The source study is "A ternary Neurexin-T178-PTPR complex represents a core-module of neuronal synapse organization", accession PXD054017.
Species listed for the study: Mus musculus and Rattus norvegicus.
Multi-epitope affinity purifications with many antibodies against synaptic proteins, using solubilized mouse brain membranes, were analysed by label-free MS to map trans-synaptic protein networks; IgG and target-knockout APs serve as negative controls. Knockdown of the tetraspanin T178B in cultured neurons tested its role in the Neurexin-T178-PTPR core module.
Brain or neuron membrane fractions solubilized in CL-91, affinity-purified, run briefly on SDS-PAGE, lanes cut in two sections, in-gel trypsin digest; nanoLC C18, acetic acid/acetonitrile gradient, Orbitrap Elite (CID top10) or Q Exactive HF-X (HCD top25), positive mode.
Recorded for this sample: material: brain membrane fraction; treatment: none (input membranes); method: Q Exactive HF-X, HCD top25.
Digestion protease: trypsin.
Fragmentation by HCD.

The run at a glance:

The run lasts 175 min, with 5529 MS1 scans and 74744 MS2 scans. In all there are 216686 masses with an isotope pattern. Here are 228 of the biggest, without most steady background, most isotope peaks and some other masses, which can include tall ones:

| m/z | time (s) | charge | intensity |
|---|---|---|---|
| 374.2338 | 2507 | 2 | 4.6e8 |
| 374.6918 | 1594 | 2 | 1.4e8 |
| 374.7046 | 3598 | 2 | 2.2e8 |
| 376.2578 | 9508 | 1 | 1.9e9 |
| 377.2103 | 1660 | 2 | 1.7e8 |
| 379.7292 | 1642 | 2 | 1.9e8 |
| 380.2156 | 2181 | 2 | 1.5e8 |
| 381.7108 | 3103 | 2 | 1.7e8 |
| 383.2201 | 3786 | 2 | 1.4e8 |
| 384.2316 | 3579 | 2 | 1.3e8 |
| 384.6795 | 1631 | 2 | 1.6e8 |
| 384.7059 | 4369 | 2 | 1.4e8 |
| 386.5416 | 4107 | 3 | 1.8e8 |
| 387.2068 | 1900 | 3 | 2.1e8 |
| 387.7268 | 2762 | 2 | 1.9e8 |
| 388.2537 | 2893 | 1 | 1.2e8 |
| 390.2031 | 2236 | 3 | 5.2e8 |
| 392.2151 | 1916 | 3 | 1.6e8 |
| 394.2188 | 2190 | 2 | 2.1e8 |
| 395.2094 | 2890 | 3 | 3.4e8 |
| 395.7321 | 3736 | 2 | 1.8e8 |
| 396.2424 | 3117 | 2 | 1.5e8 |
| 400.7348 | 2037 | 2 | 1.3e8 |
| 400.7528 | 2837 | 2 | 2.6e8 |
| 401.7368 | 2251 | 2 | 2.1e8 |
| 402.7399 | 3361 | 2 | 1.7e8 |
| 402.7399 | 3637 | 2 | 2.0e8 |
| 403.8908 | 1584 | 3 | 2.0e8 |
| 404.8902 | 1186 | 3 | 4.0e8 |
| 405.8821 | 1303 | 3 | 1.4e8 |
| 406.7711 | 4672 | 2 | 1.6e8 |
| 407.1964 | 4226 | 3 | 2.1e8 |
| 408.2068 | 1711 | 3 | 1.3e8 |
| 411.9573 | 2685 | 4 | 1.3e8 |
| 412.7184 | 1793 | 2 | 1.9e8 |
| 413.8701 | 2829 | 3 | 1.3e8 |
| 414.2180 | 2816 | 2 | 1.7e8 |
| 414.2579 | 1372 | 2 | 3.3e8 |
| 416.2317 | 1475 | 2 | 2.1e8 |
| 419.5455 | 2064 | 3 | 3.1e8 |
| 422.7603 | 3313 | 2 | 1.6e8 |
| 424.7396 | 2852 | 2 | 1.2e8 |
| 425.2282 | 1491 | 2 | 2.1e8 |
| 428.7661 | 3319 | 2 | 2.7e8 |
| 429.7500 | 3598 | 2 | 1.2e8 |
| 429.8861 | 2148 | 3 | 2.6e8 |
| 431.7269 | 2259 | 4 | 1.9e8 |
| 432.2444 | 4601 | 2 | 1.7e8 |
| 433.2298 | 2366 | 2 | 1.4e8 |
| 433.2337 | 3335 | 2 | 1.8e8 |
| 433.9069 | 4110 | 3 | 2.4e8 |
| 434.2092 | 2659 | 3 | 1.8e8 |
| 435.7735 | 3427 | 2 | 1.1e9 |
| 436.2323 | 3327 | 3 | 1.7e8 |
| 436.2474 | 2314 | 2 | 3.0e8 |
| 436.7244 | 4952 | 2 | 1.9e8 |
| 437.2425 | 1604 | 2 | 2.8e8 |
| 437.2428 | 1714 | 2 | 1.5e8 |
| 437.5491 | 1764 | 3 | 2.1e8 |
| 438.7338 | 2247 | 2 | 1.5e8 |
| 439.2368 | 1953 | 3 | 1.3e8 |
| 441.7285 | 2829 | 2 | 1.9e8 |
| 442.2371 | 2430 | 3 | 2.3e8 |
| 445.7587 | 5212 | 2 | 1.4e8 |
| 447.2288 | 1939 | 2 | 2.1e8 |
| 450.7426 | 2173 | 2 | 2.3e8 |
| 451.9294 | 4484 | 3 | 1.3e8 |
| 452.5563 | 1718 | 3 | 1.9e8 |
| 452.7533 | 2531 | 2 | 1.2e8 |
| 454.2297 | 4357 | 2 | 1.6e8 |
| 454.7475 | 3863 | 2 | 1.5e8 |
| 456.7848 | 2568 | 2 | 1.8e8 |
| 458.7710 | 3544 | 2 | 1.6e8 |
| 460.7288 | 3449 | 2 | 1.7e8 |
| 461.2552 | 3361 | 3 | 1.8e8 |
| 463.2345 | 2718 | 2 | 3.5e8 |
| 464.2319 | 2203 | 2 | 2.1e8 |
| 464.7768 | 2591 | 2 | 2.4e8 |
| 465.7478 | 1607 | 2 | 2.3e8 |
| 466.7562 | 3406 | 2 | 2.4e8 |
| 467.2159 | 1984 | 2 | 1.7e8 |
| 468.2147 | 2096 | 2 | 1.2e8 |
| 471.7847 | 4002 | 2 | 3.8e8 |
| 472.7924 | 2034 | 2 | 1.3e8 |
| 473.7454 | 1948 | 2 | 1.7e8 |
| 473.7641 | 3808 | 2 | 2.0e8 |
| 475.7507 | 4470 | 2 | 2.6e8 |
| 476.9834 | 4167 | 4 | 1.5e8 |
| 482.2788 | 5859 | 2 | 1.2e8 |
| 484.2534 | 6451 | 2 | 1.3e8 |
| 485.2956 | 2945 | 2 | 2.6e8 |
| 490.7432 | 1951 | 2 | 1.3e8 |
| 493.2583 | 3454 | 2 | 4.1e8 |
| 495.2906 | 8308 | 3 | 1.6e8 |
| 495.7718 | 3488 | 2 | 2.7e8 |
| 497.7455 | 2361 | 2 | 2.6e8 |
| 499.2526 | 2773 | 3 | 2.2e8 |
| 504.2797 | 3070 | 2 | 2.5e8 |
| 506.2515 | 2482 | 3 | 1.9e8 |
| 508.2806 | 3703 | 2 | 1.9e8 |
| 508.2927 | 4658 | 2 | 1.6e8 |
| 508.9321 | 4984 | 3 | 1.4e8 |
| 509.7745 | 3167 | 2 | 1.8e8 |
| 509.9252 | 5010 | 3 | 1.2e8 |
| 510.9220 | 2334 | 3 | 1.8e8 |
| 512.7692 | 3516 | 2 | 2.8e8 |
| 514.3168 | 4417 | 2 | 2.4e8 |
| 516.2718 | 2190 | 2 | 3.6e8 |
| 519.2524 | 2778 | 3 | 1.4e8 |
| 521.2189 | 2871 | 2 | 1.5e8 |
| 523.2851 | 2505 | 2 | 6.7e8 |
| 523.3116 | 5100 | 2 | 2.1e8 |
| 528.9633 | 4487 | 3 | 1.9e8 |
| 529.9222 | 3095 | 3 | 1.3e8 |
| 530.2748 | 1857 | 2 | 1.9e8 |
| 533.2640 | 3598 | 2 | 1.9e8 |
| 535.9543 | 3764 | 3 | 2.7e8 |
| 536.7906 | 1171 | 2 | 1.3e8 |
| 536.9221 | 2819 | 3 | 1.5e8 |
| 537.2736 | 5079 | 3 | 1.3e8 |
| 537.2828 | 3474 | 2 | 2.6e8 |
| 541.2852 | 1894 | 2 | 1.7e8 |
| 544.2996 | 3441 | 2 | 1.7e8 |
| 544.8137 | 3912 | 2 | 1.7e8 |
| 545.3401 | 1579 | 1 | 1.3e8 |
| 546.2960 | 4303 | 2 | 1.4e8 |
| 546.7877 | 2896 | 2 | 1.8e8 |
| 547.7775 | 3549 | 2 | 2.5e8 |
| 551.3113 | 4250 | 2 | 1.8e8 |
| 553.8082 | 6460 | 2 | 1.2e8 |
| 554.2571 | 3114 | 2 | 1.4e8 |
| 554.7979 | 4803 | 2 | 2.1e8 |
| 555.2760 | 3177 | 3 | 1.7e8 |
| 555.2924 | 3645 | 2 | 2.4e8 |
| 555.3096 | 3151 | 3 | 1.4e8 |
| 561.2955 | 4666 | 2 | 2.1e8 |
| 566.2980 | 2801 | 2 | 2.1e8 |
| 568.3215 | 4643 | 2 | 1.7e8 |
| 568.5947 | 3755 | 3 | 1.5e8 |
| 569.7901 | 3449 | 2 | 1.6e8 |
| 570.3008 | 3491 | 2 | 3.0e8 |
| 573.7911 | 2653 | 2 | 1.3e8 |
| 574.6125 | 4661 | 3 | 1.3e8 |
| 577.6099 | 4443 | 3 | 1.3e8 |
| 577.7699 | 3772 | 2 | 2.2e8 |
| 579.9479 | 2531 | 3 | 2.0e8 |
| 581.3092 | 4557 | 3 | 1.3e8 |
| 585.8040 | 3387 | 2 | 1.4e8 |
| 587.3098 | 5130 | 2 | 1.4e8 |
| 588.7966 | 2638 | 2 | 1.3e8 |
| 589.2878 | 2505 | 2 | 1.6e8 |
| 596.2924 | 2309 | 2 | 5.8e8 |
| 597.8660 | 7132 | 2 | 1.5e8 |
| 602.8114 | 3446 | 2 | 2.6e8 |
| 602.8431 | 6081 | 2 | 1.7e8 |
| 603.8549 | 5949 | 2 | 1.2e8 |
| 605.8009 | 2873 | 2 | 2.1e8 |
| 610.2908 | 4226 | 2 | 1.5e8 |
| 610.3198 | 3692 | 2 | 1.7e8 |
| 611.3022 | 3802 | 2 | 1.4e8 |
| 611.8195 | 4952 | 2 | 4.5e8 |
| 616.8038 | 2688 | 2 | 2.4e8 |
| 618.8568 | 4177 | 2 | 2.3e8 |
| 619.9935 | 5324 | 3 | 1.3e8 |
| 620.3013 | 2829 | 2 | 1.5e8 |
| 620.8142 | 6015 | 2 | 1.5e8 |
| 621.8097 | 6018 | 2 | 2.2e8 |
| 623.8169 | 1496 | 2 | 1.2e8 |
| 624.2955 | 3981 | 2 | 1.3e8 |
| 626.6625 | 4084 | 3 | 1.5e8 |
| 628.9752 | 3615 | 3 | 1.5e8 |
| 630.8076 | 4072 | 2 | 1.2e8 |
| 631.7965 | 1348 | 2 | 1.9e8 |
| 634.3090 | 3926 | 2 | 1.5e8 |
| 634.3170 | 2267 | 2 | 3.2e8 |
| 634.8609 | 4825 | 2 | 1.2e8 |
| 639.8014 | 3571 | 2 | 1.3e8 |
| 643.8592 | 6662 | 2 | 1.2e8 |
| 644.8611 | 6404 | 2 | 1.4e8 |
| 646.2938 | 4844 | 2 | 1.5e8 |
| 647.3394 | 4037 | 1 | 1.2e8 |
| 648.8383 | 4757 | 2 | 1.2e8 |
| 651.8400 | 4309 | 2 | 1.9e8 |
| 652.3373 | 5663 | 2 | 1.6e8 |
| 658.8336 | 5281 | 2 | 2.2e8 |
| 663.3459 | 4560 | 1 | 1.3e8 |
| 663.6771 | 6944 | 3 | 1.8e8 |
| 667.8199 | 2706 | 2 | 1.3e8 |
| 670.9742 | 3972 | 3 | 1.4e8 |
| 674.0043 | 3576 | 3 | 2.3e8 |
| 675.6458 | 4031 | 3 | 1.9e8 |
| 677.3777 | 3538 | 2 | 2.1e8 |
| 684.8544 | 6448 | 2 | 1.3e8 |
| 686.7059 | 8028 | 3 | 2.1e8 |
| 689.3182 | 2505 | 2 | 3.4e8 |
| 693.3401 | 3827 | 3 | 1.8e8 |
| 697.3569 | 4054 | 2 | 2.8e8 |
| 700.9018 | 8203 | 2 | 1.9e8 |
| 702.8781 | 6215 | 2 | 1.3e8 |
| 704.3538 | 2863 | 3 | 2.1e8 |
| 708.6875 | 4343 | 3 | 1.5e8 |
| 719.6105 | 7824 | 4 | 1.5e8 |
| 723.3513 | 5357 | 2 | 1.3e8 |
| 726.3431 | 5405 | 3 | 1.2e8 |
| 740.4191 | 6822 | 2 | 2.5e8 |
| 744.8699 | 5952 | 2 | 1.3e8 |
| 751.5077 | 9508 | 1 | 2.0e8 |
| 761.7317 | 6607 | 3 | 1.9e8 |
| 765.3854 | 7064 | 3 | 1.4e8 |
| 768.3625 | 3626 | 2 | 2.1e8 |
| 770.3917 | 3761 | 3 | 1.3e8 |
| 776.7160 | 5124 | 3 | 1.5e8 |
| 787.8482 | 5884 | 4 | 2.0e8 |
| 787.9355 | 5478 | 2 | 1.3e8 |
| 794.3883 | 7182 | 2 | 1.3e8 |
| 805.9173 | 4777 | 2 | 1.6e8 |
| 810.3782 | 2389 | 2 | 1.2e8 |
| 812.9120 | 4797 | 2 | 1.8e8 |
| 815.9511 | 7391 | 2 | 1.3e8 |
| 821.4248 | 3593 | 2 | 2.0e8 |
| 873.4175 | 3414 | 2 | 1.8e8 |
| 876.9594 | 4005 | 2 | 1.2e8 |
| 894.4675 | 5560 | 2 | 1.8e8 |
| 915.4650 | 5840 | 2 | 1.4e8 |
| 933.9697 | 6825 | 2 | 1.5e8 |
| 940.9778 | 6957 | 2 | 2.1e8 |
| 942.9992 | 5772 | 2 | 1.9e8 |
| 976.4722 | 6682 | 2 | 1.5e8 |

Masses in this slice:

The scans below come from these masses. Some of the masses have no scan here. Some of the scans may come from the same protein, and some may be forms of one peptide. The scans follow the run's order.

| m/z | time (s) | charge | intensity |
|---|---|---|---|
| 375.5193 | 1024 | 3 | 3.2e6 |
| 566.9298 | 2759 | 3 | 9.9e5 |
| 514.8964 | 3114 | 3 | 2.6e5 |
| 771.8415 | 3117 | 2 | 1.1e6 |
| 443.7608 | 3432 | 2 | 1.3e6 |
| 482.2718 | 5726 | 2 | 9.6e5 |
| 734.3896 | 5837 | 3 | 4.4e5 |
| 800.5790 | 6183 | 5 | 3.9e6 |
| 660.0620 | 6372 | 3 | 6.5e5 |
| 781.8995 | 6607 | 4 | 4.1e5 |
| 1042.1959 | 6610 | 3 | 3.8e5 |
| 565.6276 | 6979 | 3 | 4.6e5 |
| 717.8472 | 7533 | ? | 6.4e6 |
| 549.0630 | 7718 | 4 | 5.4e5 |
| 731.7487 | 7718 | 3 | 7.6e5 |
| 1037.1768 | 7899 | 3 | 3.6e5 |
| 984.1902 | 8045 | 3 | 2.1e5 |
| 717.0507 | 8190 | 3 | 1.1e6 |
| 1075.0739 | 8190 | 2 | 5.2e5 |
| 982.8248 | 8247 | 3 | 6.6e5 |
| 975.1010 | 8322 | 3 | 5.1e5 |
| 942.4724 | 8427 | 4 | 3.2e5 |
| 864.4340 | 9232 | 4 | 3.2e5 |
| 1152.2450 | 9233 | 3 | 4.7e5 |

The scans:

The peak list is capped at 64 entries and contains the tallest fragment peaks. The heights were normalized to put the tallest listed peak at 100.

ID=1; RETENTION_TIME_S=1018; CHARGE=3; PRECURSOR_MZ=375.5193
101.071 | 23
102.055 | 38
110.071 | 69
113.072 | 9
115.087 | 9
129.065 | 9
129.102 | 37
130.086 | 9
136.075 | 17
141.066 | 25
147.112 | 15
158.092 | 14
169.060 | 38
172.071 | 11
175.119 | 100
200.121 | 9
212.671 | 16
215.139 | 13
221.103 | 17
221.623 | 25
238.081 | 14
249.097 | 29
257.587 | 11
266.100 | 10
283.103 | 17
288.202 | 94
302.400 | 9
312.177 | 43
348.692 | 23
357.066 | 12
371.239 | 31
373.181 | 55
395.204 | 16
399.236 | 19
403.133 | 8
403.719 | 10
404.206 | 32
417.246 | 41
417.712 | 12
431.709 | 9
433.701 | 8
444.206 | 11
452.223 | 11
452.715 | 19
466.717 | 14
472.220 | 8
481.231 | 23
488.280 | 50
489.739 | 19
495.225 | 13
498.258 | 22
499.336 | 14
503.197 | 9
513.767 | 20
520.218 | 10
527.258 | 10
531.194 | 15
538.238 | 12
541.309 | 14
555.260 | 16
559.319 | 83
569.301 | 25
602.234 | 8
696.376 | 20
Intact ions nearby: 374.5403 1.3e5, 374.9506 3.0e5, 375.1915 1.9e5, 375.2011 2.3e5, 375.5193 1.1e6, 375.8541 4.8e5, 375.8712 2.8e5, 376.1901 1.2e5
What each peak is: y1+ = 175.119, y2+ = 288.202, y3+ = 417.246, y4+ = 488.280, y5+ = 559.319, y6+ = 696.376, y6++ = 348.692, y9++ = 498.258, y1-NH3+ = 158.092, y3-H2O+ = 399.236, y3-H2O++ = 200.121, y5-H2O+ = 541.309, y7-H2O++ = 403.719, y7-NH3++ = 404.206, y9-NH3++ = 489.739, b2-H2O+ = 169.060, b3-H2O+ = 283.103, b9-H2O++ = 466.717, a1+ = 102.055, int(GN) = 172.071, immonium Q = 101.071, immonium H = 110.071
Sequence: EGNQHAAELR
Probability correct: 0.95
From: Neurofibromin (Nf1, Q04690)

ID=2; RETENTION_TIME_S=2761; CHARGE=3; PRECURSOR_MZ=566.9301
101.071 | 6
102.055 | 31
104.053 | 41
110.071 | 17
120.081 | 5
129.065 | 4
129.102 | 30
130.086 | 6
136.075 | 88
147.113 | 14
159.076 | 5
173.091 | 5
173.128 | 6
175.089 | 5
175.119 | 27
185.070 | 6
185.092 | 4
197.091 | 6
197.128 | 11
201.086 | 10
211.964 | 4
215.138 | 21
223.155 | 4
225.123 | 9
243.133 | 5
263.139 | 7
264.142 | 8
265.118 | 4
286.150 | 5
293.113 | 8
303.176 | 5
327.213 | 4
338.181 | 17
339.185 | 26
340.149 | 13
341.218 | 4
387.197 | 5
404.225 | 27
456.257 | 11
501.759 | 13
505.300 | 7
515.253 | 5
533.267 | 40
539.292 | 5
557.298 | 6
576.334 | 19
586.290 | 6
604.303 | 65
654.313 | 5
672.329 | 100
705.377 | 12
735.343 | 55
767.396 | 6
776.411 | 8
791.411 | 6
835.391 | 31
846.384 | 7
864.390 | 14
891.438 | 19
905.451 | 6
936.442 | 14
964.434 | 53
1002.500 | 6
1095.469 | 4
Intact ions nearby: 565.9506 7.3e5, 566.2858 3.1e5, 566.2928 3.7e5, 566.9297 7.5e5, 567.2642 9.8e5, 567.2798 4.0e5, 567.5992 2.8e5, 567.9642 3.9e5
What each peak is: y1+ = 175.119, y2+ = 303.176, y3+ = 404.225, y4+ = 533.267, y5+ = 604.303, y6+ = 735.343, y7+ = 864.390, b3+ = 327.213, b4+ = 456.257, b5+ = 557.298, b6+ = 672.329, b7+ = 835.391, b8+ = 964.434, b9+ = 1095.469, y2-NH3+ = 286.150, y3-NH3+ = 387.197, y4-H2O+ = 515.253, y5-H2O+ = 586.290, y7-H2O+ = 846.384, b2-NH3++ = 120.081, b5-H2O+ = 539.292, b6-H2O+ = 654.313, a8+ = 936.442, int(AE-CO) = 173.091, int(AE) = 201.086, int(YE-CO) = 265.118, int(YE) = 293.113, immonium Q = 101.071, immonium E = 102.055, immonium M = 104.053, immonium Y = 136.075
Sequence: RVAETDYEMAETQR
Probability correct: 0.99
From: a variant or close relative of Neurofibromin (Nf1, Q04690)
Another precursor seems to contribute: ELDAEASGTLK, charge 2, m/z 567.29; its peaks: y1+ = 147.113, b2+ = 243.133, y5+ = 505.300, y6+ = 576.334, y7+ = 705.377, y8+ = 776.411, y9+ = 891.438

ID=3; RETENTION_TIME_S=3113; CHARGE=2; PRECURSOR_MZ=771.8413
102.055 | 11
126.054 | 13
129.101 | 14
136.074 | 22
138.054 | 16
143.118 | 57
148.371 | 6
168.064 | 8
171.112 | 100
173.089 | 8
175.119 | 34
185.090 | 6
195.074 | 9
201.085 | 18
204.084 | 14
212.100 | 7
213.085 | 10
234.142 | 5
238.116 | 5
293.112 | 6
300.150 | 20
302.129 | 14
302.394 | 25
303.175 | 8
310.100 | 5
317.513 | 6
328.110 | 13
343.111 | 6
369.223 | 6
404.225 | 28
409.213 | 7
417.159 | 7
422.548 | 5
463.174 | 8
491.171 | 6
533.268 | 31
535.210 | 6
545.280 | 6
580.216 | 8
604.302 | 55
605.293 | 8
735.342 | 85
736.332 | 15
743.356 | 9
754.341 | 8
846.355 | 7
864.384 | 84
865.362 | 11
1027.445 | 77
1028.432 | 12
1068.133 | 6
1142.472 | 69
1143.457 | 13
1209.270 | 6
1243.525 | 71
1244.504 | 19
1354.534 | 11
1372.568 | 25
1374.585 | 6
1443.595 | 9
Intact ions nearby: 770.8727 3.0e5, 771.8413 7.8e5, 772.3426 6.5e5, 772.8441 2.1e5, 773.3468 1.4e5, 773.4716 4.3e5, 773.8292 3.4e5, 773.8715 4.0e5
Relative to scan 2, the neutral mass is about 156.10 Da lighter. Recurring here: scan 2's y1+, y2+, y3+, y4+, y5+, y6+ and y7+. Moved by the same mass: scan 2's b3+ to 171.112 (b2+ here), b4+ to 300.150 (b3+ here).
What each peak is: y1+ = 175.119, y2+ = 303.175, y3+ = 404.225, y4+ = 533.268, y5+ = 604.302, y6+ = 735.342, y7+ = 864.384, y8+ = 1027.445, y9+ = 1142.472, y10+ = 1243.525, y11+ = 1372.568, y12+ = 1443.595, b2+ = 171.112, b3+ = 300.150, y11-H2O+ = 1354.534, a2+ = 143.118, int(AE-CO) = 173.089, int(AE) = 201.085, int(YE) = 293.112, int(AET) = 302.129, int(AETD) = 417.159, immonium E = 102.055, immonium Y = 136.074, y8+ iso1 = 1028.432, y9+ iso1 = 1143.457
Sequence: VAETDYEMAETQR
Probability correct: 0.99
From: a variant or close relative of Neurofibromin (Nf1, Q04690)

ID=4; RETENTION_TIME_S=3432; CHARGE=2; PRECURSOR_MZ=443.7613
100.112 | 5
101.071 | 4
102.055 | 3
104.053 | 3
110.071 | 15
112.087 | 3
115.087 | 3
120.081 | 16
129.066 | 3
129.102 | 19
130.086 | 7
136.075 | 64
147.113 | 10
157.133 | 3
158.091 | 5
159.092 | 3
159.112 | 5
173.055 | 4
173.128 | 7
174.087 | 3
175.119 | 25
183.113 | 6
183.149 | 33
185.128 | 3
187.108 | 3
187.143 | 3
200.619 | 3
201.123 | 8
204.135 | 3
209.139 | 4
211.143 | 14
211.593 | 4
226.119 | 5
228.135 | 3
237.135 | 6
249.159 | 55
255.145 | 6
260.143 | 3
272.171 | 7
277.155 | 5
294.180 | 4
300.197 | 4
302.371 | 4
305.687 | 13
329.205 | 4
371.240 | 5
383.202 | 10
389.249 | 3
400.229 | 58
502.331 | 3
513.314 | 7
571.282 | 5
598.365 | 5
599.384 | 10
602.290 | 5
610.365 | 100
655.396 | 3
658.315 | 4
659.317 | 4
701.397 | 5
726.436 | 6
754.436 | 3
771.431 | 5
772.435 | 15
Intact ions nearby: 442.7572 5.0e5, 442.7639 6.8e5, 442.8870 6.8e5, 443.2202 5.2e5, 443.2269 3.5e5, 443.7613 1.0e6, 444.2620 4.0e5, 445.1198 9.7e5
What each peak is: y1+ = 175.119, y2+ = 272.171, b4+ = 400.229, b4++ = 200.619, y1-NH3+ = 158.091, y2-NH3+ = 255.145, y5-NH3+ = 598.365, b4-NH3+ = 383.202, a1+ = 102.055, immonium R-NH3 = 112.087
Sequence: EAAKSKPR
Probability correct: 0.60
From: Probable tubulin polyglutamylase TTLL2 (Ttll2, A4Q9E4), if the peptide is right

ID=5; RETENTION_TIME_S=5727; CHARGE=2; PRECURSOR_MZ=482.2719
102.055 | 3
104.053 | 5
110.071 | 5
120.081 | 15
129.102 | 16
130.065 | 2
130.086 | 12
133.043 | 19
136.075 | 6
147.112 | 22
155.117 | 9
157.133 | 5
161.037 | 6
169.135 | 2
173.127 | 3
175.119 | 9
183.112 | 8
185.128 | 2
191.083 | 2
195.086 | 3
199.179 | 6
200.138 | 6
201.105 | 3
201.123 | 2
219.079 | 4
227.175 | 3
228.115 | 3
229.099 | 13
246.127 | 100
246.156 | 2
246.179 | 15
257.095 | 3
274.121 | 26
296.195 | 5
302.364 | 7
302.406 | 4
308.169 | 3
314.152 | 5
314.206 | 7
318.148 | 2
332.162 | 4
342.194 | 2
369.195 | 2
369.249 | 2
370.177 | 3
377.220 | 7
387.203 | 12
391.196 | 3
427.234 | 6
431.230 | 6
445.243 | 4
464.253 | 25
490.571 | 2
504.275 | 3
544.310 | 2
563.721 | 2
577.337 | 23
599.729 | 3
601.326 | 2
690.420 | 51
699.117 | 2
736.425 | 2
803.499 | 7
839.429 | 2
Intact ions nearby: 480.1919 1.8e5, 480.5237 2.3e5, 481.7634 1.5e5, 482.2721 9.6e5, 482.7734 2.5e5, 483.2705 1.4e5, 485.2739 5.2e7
What each peak is: y1+ = 147.112, y2+ = 246.179, y3+ = 377.220, y4+ = 464.253, y5+ = 577.337, y6+ = 690.420, y7+ = 803.499, b2+ = 274.121, b3+ = 387.203, y1-H2O+ = 129.102, y1-NH3+ = 130.086, b3-H2O+ = 369.195, a1+ = 133.043, a2+ = 246.127, int(LS-CO) = 173.127, int(LS-H2O) = 183.112, int(SM-CO) = 191.083, int(LL-CO) = 199.179, int(LS) = 201.123, int(SM) = 219.079, int(LL) = 227.175, int(LLS-H2O) = 296.195, int(LSM-H2O) = 314.152, int(LLS) = 314.206, int(SMV) = 318.148, int(LSM) = 332.162, int(LSMV) = 431.230, int(LLSM) = 445.243, immonium M = 104.053
Sequence: C[Carbamidomethyl]LLLSMVK
Probability correct: 0.99
From: Neurofibromin (Nf1, Q04690)

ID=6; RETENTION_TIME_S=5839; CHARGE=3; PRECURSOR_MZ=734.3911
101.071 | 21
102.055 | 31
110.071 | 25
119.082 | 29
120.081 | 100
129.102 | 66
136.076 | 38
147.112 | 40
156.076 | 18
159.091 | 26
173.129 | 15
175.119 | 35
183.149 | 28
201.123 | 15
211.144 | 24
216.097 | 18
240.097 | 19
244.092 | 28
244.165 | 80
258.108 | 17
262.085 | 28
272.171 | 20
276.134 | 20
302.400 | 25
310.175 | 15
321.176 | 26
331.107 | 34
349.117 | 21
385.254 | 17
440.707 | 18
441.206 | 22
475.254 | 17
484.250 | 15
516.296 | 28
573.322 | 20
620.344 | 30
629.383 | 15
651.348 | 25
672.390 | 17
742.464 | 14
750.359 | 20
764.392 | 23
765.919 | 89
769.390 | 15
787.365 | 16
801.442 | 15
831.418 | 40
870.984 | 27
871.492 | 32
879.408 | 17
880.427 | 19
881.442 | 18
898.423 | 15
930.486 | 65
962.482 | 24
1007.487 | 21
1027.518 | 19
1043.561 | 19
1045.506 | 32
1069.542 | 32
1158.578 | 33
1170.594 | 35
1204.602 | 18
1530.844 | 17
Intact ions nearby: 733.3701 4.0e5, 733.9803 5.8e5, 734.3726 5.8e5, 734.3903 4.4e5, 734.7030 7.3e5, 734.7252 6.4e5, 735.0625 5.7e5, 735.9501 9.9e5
What each peak is: y1+ = 147.112, y2+ = 244.165, y5+ = 573.322, y6+ = 672.390, y7+ = 801.442, y9+ = 1045.506, y10+ = 1158.578, b8+ = 831.418, b9+ = 930.486, b10+ = 1043.561, y1-H2O+ = 129.102, b2-NH3+ = 211.144, immonium E = 102.055
Sequence: KVSVSESNVLLDEEVLTDPK
Probability correct: 0.99
From: Neurofibromin (Nf1, Q04690)

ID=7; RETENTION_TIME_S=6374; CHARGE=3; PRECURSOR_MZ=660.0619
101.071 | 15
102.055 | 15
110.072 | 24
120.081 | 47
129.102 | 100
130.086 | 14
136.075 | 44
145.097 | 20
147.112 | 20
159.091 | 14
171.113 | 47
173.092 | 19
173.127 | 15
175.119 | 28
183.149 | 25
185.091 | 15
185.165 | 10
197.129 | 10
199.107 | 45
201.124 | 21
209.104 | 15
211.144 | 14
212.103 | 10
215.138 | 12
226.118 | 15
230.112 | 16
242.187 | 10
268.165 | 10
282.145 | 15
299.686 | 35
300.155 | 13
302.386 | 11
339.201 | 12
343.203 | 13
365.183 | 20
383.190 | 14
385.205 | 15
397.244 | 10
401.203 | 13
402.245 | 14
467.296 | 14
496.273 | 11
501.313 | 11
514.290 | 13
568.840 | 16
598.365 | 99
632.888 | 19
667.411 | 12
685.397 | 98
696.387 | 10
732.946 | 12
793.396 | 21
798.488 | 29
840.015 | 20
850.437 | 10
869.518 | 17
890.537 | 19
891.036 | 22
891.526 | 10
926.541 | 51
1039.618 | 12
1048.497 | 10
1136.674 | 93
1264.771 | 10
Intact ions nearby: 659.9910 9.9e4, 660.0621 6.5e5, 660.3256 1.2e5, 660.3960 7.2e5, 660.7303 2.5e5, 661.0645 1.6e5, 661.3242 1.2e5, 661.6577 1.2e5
What each peak is: y1+ = 175.119, y3+ = 402.245, y4+ = 501.313, y5+ = 598.365, y5++ = 299.686, y6+ = 685.397, y6++ = 343.203, y7+ = 798.488, y8+ = 869.518, y9+ = 926.541, y10+ = 1039.618, y11+ = 1136.674, y11++ = 568.840, y12+ = 1264.771, y12++ = 632.888, y14++ = 732.946, y16++ = 840.015, y17++ = 890.537, b2+ = 199.107, b3+ = 300.155, b4+ = 401.203, b5+ = 514.290, b3-H2O+ = 282.145, b4-H2O+ = 383.190, b5-H2O+ = 496.273, b7-H2O+ = 696.387, a2+ = 171.113, int(LS-CO) = 173.127, int(PL-CO) = 183.149, int(SP) = 185.091, int(PV) = 197.129, int(LS) = 201.124, int(PL) = 211.144, int(TL) = 215.138, int(IK) = 242.187, int(PLG) = 268.165, int(PLGA) = 339.201, int(ISPV) = 397.244, y17++ iso1 = 891.036, y17++ iso2 = 891.526
Sequence: TPTTLSIKPLGAISPVLNR
Probability correct: 0.99
From: PDZ domain-containing protein 8 (Pdzd8, B9EJ80)

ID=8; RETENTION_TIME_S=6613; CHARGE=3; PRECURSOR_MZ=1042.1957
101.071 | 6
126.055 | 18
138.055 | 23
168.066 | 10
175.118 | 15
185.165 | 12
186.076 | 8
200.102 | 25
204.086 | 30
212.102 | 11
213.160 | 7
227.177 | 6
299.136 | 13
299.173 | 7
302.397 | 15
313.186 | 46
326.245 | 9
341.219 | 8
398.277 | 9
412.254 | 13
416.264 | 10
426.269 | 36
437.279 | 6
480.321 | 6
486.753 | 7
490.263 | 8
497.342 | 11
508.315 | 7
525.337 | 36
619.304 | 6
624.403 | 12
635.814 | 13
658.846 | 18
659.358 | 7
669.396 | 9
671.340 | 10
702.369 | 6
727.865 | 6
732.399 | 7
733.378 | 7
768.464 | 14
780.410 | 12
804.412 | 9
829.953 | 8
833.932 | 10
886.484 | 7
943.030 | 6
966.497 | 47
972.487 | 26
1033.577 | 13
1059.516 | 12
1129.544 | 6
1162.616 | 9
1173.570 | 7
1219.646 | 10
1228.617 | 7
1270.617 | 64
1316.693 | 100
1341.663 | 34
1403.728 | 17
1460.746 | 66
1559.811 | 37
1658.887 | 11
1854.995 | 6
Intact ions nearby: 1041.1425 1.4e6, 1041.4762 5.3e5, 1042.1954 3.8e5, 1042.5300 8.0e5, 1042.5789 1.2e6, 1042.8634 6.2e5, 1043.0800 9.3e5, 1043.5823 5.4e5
What each peak is: y1+ = 175.118, y3+ = 416.264, y6+ = 733.378, y7+ = 804.412, y9+ = 972.487, y9++ = 486.753, y10+ = 1059.516, y11+ = 1173.570, y12+ = 1270.617, y12++ = 635.814, b2+ = 213.160, b3+ = 341.219, b11+ = 1129.544, b12+ = 1228.617, b13+ = 1341.663, b13++ = 671.340, b14++ = 727.865, b18+ = 1854.995, b16-H2O++ = 833.932, a2+ = 185.165, int(PNS) = 299.136, int(VII) = 326.245, immonium Q = 101.071
Sequence: LVQSTDGYAGHVIIETVAPNSPAAMADLQR
Probability correct: 0.90
From: PDZ domain-containing protein 8 (Pdzd8, B9EJ80)
Another precursor seems to contribute: AQLLVVGSPGPVPHLELSDR, charge 2, m/z 1042.58; its peaks: b2+ = 200.102, b3+ = 313.186, b4+ = 426.269, y4+ = 490.263, b5+ = 525.337, y5+ = 619.304, b6+ = 624.403, y6+ = 732.399, b8+ = 768.464, y8+ = 966.497, y10+ = 1162.616, y11+ = 1219.646, y12+ = 1316.693, y13+ = 1403.728, y14+ = 1460.746, y15+ = 1559.811, y16+ = 1658.887

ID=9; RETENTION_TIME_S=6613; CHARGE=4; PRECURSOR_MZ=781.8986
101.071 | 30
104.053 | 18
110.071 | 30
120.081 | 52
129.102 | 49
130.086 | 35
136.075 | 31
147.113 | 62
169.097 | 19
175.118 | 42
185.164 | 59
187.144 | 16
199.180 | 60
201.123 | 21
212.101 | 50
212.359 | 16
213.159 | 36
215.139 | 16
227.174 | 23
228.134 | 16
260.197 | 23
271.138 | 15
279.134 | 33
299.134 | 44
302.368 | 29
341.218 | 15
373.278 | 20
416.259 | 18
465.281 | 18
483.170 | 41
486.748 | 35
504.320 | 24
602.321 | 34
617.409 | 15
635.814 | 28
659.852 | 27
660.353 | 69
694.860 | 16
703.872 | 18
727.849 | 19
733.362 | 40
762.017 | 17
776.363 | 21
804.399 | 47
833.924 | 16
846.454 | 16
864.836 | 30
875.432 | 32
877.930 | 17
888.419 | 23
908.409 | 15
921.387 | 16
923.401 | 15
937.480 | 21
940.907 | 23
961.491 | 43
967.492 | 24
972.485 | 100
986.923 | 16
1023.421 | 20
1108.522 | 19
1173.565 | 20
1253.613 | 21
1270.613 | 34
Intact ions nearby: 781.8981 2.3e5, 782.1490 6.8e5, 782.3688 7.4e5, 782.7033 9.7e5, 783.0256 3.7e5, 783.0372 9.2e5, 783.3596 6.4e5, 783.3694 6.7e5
Same neutral mass as scan 8, in a different charge state and at about the same time. The peaks in common include scan 8's y3+, y6+, y7+, y9+, y9++, y11+, y12+ and y12++.
What each peak is: y1+ = 175.118, y3+ = 416.259, y5+ = 602.321, y6+ = 733.362, y7+ = 804.399, y8+ = 875.432, y9+ = 972.485, y9++ = 486.748, y11+ = 1173.565, y12+ = 1270.613, y12++ = 635.814, b2+ = 213.159, b3+ = 341.218, b16-H2O++ = 833.924, b19-H2O++ = 967.492, a2+ = 185.164, int(PNS) = 299.134, immonium Q = 101.071, immonium M = 104.053, immonium H = 110.071, immonium Y = 136.075
Sequence: LVQSTDGYAGHVIIETVAPNSPAAMADLQR
Probability correct: 0.90
From: PDZ domain-containing protein 8 (Pdzd8, B9EJ80)

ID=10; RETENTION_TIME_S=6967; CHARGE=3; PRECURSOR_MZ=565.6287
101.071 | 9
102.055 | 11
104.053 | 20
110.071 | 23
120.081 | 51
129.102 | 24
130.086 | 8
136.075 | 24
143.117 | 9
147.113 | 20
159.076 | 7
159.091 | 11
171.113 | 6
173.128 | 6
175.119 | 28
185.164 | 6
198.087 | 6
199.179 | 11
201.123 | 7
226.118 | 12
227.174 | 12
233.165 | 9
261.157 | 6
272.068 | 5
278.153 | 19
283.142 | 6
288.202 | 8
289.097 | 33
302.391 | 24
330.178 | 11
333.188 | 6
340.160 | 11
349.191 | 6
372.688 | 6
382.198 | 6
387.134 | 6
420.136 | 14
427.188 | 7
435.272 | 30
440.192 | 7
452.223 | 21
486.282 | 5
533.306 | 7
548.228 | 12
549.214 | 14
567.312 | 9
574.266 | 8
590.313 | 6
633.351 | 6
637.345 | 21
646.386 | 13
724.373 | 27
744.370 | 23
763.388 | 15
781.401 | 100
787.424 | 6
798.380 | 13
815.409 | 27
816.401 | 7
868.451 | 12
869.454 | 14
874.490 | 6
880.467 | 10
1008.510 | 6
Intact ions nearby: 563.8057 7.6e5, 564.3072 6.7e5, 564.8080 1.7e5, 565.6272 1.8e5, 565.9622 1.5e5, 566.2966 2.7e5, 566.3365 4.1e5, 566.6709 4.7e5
What each peak is: y1+ = 175.119, y2+ = 288.202, y3+ = 435.272, y5+ = 637.345, y6+ = 724.373, y7+ = 781.401, y8+ = 880.467, y10+ = 1008.510, b5+ = 574.266, b7+ = 744.370, b8+ = 815.409, y7-H2O+ = 763.388, y7-H2O++ = 382.198, b8-NH3+ = 798.380, int(IG-CO) = 143.117, int(SA) = 159.076, int(IG) = 171.113, int(SI-CO) = 173.128, int(SI) = 201.123, int(PQ) = 226.118, int(FL-CO) = 233.165, int(FL) = 261.157, int(PQN) = 340.160, int(PQNS) = 427.188, immonium Q = 101.071, immonium M = 104.053, immonium F = 120.081, b8+ iso1 = 816.401
Sequence: FPQNSIGAVGSAMFLR
Probability correct: 0.99
From: Neurofibromin (Nf1, Q04690)

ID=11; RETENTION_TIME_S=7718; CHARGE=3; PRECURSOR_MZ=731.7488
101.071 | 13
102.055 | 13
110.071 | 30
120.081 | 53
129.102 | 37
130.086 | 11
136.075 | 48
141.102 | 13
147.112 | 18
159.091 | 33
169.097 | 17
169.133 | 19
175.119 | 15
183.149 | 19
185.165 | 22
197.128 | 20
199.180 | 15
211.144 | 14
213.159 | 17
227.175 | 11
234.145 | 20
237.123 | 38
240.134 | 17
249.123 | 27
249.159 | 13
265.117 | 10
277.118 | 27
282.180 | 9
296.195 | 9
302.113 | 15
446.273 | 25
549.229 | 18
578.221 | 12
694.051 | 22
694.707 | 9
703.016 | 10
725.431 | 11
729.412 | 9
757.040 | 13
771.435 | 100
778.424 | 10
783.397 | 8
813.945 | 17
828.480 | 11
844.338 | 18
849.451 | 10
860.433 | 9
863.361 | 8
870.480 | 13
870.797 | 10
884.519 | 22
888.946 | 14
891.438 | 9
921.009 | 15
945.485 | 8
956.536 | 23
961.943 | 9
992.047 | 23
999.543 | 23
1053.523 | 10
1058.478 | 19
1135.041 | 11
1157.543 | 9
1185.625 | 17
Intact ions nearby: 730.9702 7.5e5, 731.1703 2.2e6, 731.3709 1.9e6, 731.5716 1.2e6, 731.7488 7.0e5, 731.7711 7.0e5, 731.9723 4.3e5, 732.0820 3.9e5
What each peak is: y1+ = 147.112, y13++ = 778.424, y14++ = 813.945, y15++ = 870.480, y16++ = 921.009, y18++ = 992.047, y19+++ = 694.051, b2+ = 211.144, b3+ = 282.180, y1-H2O+ = 129.102, y1-NH3+ = 130.086, a2+ = 183.149, int(PAA) = 240.134, immonium E = 102.055, immonium H = 110.071, immonium F = 120.081
Sequence: LPAATLALEEDLKVFHNALK
Probability correct: 0.99
From: Neurofibromin (Nf1, Q04690)
Another precursor seems to contribute: FEWDLPLDGTLR, charge 2, m/z 731.37; its peaks: y1+ = 175.119, b2+ = 277.118, y4+ = 446.273, b4+ = 578.221, y7+ = 771.435, y8+ = 884.519, y9+ = 999.543, y10+ = 1185.625

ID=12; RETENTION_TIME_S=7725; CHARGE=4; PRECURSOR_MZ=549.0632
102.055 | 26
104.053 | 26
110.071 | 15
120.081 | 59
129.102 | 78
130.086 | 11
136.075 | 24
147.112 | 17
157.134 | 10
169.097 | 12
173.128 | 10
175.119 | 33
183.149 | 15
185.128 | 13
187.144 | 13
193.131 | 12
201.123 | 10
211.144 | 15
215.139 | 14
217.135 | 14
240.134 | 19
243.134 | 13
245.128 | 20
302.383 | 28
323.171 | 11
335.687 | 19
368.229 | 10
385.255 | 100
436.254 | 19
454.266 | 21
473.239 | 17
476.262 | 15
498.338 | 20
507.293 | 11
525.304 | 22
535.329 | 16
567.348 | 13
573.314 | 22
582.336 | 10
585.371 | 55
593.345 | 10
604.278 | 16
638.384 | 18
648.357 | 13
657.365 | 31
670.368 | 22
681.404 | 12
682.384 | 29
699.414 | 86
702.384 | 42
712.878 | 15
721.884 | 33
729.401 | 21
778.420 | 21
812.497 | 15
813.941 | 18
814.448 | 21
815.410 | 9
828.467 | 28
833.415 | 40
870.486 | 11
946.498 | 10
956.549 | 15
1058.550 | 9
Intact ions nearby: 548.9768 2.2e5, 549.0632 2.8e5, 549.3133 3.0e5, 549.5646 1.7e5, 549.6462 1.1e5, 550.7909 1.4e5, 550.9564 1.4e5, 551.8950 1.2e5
The same neutral mass as scan 11, at another charge and at about the same time. Recurring here: scan 11's b2+, y1+, y13++, y14++ and y15++.
What each peak is: y1+ = 147.112, y5+ = 582.336, y6+ = 729.401, y7+ = 828.467, y9++ = 535.329, y11++ = 657.365, y12++ = 721.884, y13++ = 778.420, y14++ = 813.941, y15++ = 870.486, b2+ = 211.144, b5+ = 454.266, b6+ = 567.348, b7+ = 638.384, y1-H2O+ = 129.102, y1-NH3+ = 130.086, y11-H2O++ = 648.357, y12-H2O++ = 712.878, b2-H2O+ = 193.131, b5-H2O+ = 436.254, a2+ = 183.149, int(PAA) = 240.134, int(PAATLA) = 525.304, immonium E = 102.055, immonium H = 110.071, immonium F = 120.081, y14++ iso1 = 814.448
Sequence: LPAATLALEEDLKVFHNALK
Probability correct: 0.99
From: Neurofibromin (Nf1, Q04690)

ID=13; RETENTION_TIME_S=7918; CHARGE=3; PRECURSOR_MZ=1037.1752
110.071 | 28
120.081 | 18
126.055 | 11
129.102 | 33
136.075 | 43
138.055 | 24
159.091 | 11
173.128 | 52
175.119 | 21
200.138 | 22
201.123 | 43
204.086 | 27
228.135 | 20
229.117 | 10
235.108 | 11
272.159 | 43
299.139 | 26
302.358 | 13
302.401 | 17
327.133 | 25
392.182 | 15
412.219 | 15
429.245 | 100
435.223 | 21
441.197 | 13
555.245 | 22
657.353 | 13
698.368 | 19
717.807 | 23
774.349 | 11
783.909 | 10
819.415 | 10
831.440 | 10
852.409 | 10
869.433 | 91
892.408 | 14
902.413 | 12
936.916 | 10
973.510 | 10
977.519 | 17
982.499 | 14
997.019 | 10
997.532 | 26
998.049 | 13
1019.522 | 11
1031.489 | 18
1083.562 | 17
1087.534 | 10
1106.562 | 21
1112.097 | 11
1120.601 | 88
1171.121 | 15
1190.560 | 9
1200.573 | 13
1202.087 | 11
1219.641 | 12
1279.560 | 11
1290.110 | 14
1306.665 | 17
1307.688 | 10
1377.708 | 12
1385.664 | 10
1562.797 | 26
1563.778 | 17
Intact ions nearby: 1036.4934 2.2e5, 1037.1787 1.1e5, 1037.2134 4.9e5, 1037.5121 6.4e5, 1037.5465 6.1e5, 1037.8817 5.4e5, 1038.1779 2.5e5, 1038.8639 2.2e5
What each peak is: y1+ = 175.119, y8+ = 977.519, y9+ = 1106.562, y10+ = 1219.641, y11+ = 1306.665, y12+ = 1377.708, y14+ = 1562.797, y22++ = 1202.087, b2+ = 228.135, b13++ = 717.807, b14++ = 774.349, b17++ = 902.413, b12-H2O+ = 1279.560, b18-H2O++ = 936.916, a2+ = 200.138, precursor-NH3+++ = 1031.489, int(ASI) = 272.159, immonium H = 110.071, y11+ iso1 = 1307.688, y14+ iso1 = 1563.778
Sequence: NLLDNHTEGSSEHLGQASIETMMLNLVR
Probability correct: 0.90
From: Neurofibromin (Nf1, Q04690)

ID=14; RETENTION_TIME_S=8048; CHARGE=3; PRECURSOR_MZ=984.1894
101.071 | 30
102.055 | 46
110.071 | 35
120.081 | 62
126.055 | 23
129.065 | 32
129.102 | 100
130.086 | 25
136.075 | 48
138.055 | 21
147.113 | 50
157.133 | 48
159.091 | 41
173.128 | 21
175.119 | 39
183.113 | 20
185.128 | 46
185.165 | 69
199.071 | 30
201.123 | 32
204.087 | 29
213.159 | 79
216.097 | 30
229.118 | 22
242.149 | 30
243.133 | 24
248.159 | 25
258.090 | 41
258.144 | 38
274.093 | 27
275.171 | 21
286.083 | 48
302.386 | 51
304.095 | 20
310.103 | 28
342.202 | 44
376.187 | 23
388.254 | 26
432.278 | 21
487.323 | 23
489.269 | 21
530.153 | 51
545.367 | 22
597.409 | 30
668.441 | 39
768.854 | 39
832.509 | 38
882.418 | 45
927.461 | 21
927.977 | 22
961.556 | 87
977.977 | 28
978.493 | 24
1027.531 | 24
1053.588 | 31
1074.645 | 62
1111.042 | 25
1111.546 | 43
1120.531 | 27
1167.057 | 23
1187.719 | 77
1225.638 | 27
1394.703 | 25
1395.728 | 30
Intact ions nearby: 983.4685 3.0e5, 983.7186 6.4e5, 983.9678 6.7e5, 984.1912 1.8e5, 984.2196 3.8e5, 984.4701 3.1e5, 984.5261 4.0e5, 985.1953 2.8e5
What each peak is: y1+ = 147.113, y2+ = 248.159, y4+ = 432.278, y5+ = 545.367, y8+ = 832.509, y9+ = 961.556, y10+ = 1074.645, y11+ = 1187.719, b2+ = 185.128, b14++ = 768.854, b16++ = 882.418, y1-H2O+ = 129.102, y1-NH3+ = 130.086, a2+ = 157.133, precursor-NH3+++ = 978.493, immonium Q = 101.071, immonium E = 102.055, immonium Y = 136.075
Sequence: ALESC[Carbamidomethyl]LKGPDTYNSQVLIESTVIALTK
Probability correct: 0.90
From: Neurofibromin (Nf1, Q04690)

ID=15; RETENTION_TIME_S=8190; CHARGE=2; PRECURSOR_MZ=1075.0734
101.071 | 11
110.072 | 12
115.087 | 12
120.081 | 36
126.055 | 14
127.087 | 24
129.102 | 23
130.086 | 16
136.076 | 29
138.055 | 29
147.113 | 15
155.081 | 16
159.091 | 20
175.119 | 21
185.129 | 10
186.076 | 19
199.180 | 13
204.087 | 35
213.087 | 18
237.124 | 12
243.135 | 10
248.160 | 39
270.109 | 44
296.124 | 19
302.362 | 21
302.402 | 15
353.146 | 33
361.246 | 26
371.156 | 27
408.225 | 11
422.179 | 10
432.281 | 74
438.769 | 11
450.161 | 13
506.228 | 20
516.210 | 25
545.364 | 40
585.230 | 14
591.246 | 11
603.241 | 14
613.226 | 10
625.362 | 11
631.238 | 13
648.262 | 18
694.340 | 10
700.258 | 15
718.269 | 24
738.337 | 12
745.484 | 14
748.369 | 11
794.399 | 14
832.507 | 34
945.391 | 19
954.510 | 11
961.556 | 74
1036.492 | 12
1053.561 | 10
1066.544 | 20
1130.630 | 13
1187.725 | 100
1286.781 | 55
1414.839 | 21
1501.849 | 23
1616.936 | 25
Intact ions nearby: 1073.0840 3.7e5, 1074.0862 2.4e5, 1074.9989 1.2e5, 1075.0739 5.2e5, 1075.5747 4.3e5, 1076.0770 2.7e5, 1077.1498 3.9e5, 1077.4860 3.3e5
Relative to scan 14, the neutral mass is about 801.41 Da lighter. The peaks in common include scan 14's y1+, y2+, y4+, y5+, y8+, y9+ and y11+.
What each peak is: y1+ = 147.113, y2+ = 248.160, y3+ = 361.246, y4+ = 432.281, y5+ = 545.364, y7+ = 745.484, y8+ = 832.507, y9+ = 961.556, y11+ = 1187.725, y12+ = 1286.781, y13+ = 1414.839, b2+ = 155.081, b3+ = 270.109, b4+ = 371.156, b6+ = 648.262, y1-H2O+ = 129.102, y1-NH3+ = 130.086, b4-H2O+ = 353.146, b5-H2O+ = 516.210, b6-NH3+ = 631.238, b7-NH3+ = 718.269, b9-NH3+ = 945.391, a2+ = 127.087, int(IA) = 185.129, int(PD) = 213.087, int(IE) = 243.135, int(PDTYN) = 591.246, immonium Q = 101.071, immonium Y = 136.076
Sequence: GPDTYNSQVLIESTVIALTK
Probability correct: 0.99
From: Neurofibromin (Nf1, Q04690)

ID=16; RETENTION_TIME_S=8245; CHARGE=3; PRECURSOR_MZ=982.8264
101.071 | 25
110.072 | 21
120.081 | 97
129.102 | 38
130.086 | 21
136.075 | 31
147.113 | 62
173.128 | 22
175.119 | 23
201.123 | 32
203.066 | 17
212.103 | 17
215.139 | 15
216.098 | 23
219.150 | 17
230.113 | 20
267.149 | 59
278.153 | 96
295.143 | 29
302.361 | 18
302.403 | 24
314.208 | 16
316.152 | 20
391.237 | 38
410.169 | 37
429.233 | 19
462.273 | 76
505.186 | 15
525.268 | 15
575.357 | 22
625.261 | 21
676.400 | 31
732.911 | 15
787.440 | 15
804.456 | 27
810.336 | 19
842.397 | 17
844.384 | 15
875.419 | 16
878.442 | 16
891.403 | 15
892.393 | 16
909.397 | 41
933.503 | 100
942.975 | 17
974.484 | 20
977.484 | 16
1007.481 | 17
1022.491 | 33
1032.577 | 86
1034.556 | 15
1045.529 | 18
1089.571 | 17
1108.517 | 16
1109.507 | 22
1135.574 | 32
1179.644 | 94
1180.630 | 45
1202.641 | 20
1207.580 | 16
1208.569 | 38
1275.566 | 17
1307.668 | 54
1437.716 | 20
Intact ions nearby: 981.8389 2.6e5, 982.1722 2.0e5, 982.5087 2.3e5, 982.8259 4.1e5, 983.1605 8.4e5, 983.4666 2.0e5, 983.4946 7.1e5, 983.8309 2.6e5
What each peak is: y1+ = 147.113, y2+ = 278.153, y3+ = 391.237, y4+ = 462.273, y5+ = 575.357, y6+ = 676.400, y7+ = 804.456, y8+ = 933.503, y9+ = 1032.577, y10+ = 1179.644, b2+ = 295.143, b3+ = 410.169, b5+ = 625.261, b7+ = 810.336, b8+ = 909.397, b9+ = 1022.491, b10+ = 1135.574, y1-H2O+ = 129.102, y1-NH3+ = 130.086, y7-NH3+ = 787.440, b8-H2O+ = 891.403, b8-NH3+ = 892.393, a2+ = 267.149, int(LS-CO) = 173.128, int(LS) = 201.123, int(DS) = 203.066, int(TQ-H2O) = 212.103, int(TI) = 215.139, int(SQ) = 216.098, int(TQ) = 230.113, int(LLS) = 314.208, int(LSD) = 316.152, int(LLSD) = 429.233, immonium Q = 101.071, immonium F = 120.081, y10+ iso1 = 1180.630
Sequence: FFDSQGQVLLSDSNTQFVEQTIAIMK
Probability correct: 0.99
From: Neurofibromin (Nf1, Q04690)

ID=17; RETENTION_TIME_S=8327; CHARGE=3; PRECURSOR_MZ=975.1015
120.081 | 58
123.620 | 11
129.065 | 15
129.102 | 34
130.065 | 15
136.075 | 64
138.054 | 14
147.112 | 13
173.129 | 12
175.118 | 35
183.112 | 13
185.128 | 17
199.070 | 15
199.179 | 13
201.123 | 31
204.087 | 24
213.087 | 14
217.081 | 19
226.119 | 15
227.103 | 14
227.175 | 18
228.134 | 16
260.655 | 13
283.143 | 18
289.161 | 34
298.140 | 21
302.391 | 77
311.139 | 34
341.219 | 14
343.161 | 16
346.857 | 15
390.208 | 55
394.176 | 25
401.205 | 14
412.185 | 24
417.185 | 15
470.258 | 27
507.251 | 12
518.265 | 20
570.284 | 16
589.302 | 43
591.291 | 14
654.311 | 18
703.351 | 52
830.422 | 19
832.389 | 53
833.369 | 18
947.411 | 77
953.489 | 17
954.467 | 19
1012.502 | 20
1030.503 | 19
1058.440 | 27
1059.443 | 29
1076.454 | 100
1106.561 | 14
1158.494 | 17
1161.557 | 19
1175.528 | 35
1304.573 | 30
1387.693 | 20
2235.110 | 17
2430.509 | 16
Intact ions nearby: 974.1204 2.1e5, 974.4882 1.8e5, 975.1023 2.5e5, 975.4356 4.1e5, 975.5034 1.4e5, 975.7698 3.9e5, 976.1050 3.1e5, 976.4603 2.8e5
What each peak is: y1+ = 175.118, y3+ = 289.161, y4+ = 390.208, y5+ = 518.265, y6+ = 589.302, y7+ = 703.351, y8+ = 832.389, y9+ = 947.411, y10+ = 1076.454, y11+ = 1175.528, y12+ = 1304.573, b2+ = 311.139, b3+ = 412.185, b8+ = 1030.503, y10-H2O+ = 1058.440, y10-NH3+ = 1059.443, y11-NH3+ = 1158.494, b3-H2O+ = 394.176, b4-H2O+ = 507.251, b8-H2O+ = 1012.502, a2+ = 283.143, int(SE-H2O) = 199.070, int(LL-CO) = 199.179, int(SE) = 217.081, int(LL) = 227.175, int(NL) = 228.134, int(NLL) = 341.219, int(LND) = 343.161, immonium F = 120.081, immonium Y = 136.075
Sequence: YFTLFMNLLNDC[Carbamidomethyl]SEVEDENAQTGGR
Probability correct: 0.99
From: Neurofibromin (Nf1, Q04690)

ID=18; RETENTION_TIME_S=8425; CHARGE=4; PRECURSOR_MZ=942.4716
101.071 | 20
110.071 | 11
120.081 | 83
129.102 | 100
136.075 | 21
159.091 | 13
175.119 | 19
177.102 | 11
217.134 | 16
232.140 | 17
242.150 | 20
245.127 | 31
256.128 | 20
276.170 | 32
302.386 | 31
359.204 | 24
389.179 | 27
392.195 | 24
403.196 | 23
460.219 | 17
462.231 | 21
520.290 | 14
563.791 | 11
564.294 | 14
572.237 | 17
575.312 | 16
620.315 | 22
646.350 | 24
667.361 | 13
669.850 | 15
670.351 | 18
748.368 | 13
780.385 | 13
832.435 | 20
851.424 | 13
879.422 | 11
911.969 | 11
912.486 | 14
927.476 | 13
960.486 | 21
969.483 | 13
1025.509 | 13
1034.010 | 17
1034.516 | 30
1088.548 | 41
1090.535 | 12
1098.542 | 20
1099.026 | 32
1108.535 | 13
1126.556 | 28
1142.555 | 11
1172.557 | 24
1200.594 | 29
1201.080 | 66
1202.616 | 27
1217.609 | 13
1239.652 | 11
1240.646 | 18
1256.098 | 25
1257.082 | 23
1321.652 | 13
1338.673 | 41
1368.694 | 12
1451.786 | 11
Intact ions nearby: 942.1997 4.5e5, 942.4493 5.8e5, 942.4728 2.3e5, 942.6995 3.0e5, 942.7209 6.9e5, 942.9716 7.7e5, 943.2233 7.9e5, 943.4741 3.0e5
What each peak is: y1+ = 175.119, y2+ = 232.140, y4+ = 462.231, y5+ = 575.312, y6+ = 646.350, y7+ = 832.435, y8+ = 960.486, y9+ = 1088.548, y11+ = 1338.673, y11++ = 669.850, y12+ = 1451.786, y15++ = 911.969, y16++ = 969.483, y17++ = 1034.010, y18++ = 1098.542, y20++ = 1200.594, b2+ = 276.170, b4+ = 520.290, b5+ = 667.361, b7+ = 927.476, b9+ = 1126.556, b9++ = 563.791, b10+ = 1239.652, y11-NH3+ = 1321.652, y17-NH3++ = 1025.509, y21-NH3++ = 1256.098, int(PF-CO) = 217.134, int(LQ) = 242.150, int(PF) = 245.127, int(PYQ) = 389.179, int(PFF) = 392.195, int(PYQA) = 460.219, immonium Q = 101.071, immonium H = 110.071, immonium F = 120.081, immonium Y = 136.075, immonium W = 159.091, b9++ iso1 = 564.294, y11++ iso1 = 670.351, y15++ iso1 = 912.486, y17++ iso1 = 1034.516, y18++ iso1 = 1099.026, y20++ iso1 = 1201.080
Sequence: FKPFFPYQALQGFEEDEELIHIQQWALTEGR
Probability correct: 0.99
From: PDZ domain-containing protein 8 (Pdzd8, B9EJ80)

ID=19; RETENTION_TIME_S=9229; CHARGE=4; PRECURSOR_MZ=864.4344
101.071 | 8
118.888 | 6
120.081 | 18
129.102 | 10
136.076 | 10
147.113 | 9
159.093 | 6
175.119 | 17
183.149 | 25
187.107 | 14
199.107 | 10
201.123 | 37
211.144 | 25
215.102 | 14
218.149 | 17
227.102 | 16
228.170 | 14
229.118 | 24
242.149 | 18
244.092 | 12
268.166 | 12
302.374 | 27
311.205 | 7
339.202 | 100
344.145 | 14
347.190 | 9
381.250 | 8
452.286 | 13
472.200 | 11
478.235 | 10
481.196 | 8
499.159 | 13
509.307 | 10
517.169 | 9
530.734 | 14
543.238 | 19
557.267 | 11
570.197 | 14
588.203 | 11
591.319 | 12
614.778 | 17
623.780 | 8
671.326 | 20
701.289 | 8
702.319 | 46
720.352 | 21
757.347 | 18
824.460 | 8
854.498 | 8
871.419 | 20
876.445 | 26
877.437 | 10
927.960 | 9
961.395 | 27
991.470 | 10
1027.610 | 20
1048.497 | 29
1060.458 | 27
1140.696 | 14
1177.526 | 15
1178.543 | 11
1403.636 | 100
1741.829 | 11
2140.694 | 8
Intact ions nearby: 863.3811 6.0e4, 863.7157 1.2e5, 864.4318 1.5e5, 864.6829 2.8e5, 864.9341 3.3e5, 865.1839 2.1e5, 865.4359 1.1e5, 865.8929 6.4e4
What each peak is: y1+ = 147.113, y2+ = 218.149, y3+ = 347.190, y4+ = 478.235, y5+ = 591.319, y6+ = 720.352, y8+ = 876.445, y9+ = 991.470, y10+ = 1048.497, y11+ = 1177.526, y13+ = 1403.636, y13++ = 702.319, y16+ = 1741.829, y16++ = 871.419, y17++ = 927.960, b2+ = 229.118, b3+ = 344.145, b4+ = 472.200, b5+ = 543.238, b9+ = 961.395, b10+ = 1060.458, y1-H2O+ = 129.102, y14-H2O++ = 757.347, a2+ = 201.123, int(LP-CO) = 183.149, int(VS) = 187.107, int(PE-CO) = 199.107, int(LP) = 211.144, int(PE) = 227.102, int(LQ) = 242.149, int(DQ) = 244.092, int(GLP) = 268.166, int(PLQ) = 339.202, int(GLPL) = 381.250, int(LPLQ) = 452.286, immonium Q = 101.071, y8+ iso1 = 877.437, y11+ iso1 = 1178.543
Sequence: DLDQASMEAVVSLLAGLPLQPEEGDGVELMEAK
Probability correct: 0.99
From: Neurofibromin (Nf1, Q04690)

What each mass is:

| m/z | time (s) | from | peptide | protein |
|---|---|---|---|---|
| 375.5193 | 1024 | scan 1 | EGNQHAAELR | Nf1 |
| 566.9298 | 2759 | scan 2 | RVAETDYEMAETQR | a variant or close relative of Nf1 |
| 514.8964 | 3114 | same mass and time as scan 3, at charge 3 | VAETDYEMAETQR | a variant or close relative of Nf1 |
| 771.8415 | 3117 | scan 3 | VAETDYEMAETQR | a variant or close relative of Nf1 |
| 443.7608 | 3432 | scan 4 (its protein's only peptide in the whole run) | EAAKSKPR (uncertain) | Ttll2, if the peptide is right (rests on one peptide) |
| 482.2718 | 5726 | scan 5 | C[Carbamidomethyl]LLLSMVK | Nf1 |
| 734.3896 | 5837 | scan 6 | KVSVSESNVLLDEEVLTDPK | Nf1 |
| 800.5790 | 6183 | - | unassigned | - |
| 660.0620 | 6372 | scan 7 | TPTTLSIKPLGAISPVLNR | Pdzd8 |
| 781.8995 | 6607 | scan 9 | LVQSTDGYAGHVIIETVAPNSPAAMADLQR | Pdzd8 |
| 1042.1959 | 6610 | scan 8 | LVQSTDGYAGHVIIETVAPNSPAAMADLQR | Pdzd8 |
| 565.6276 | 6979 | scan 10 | FPQNSIGAVGSAMFLR | Nf1 |
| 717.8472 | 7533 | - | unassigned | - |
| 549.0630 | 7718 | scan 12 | LPAATLALEEDLKVFHNALK | Nf1 |
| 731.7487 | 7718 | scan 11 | LPAATLALEEDLKVFHNALK | Nf1 |
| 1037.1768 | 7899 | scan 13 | NLLDNHTEGSSEHLGQASIETMMLNLVR | Nf1 |
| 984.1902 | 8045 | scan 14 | ALESC[Carbamidomethyl]LKGPDTYNSQVLIESTVIALTK | Nf1 |
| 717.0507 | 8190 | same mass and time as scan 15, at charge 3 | GPDTYNSQVLIESTVIALTK | Nf1 |
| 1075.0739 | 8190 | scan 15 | GPDTYNSQVLIESTVIALTK | Nf1 |
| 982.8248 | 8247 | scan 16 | FFDSQGQVLLSDSNTQFVEQTIAIMK | Nf1 |
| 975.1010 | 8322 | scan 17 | YFTLFMNLLNDC[Carbamidomethyl]SEVEDENAQTGGR | Nf1 |
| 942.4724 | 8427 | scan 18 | FKPFFPYQALQGFEEDEELIHIQQWALTEGR | Pdzd8 |
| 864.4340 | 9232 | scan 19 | DLDQASMEAVVSLLAGLPLQPEEGDGVELMEAK | Nf1 |
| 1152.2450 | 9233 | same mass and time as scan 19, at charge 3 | DLDQASMEAVVSLLAGLPLQPEEGDGVELMEAK | Nf1 |

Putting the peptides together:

- Scans 1, 2, 3, 5, 6, 10, 11, 12, 13, 14, 15, 16, 17 and 19: 13 peptides of Neurofibromin (Nf1, Q04690) or of its close relatives.
- Scans 7, 8, 9 and 18: 3 peptides of PDZ domain-containing protein 8 (Pdzd8, B9EJ80). These scans cover residues 291-321, 382-411 and 519-537 of its 1147 residues.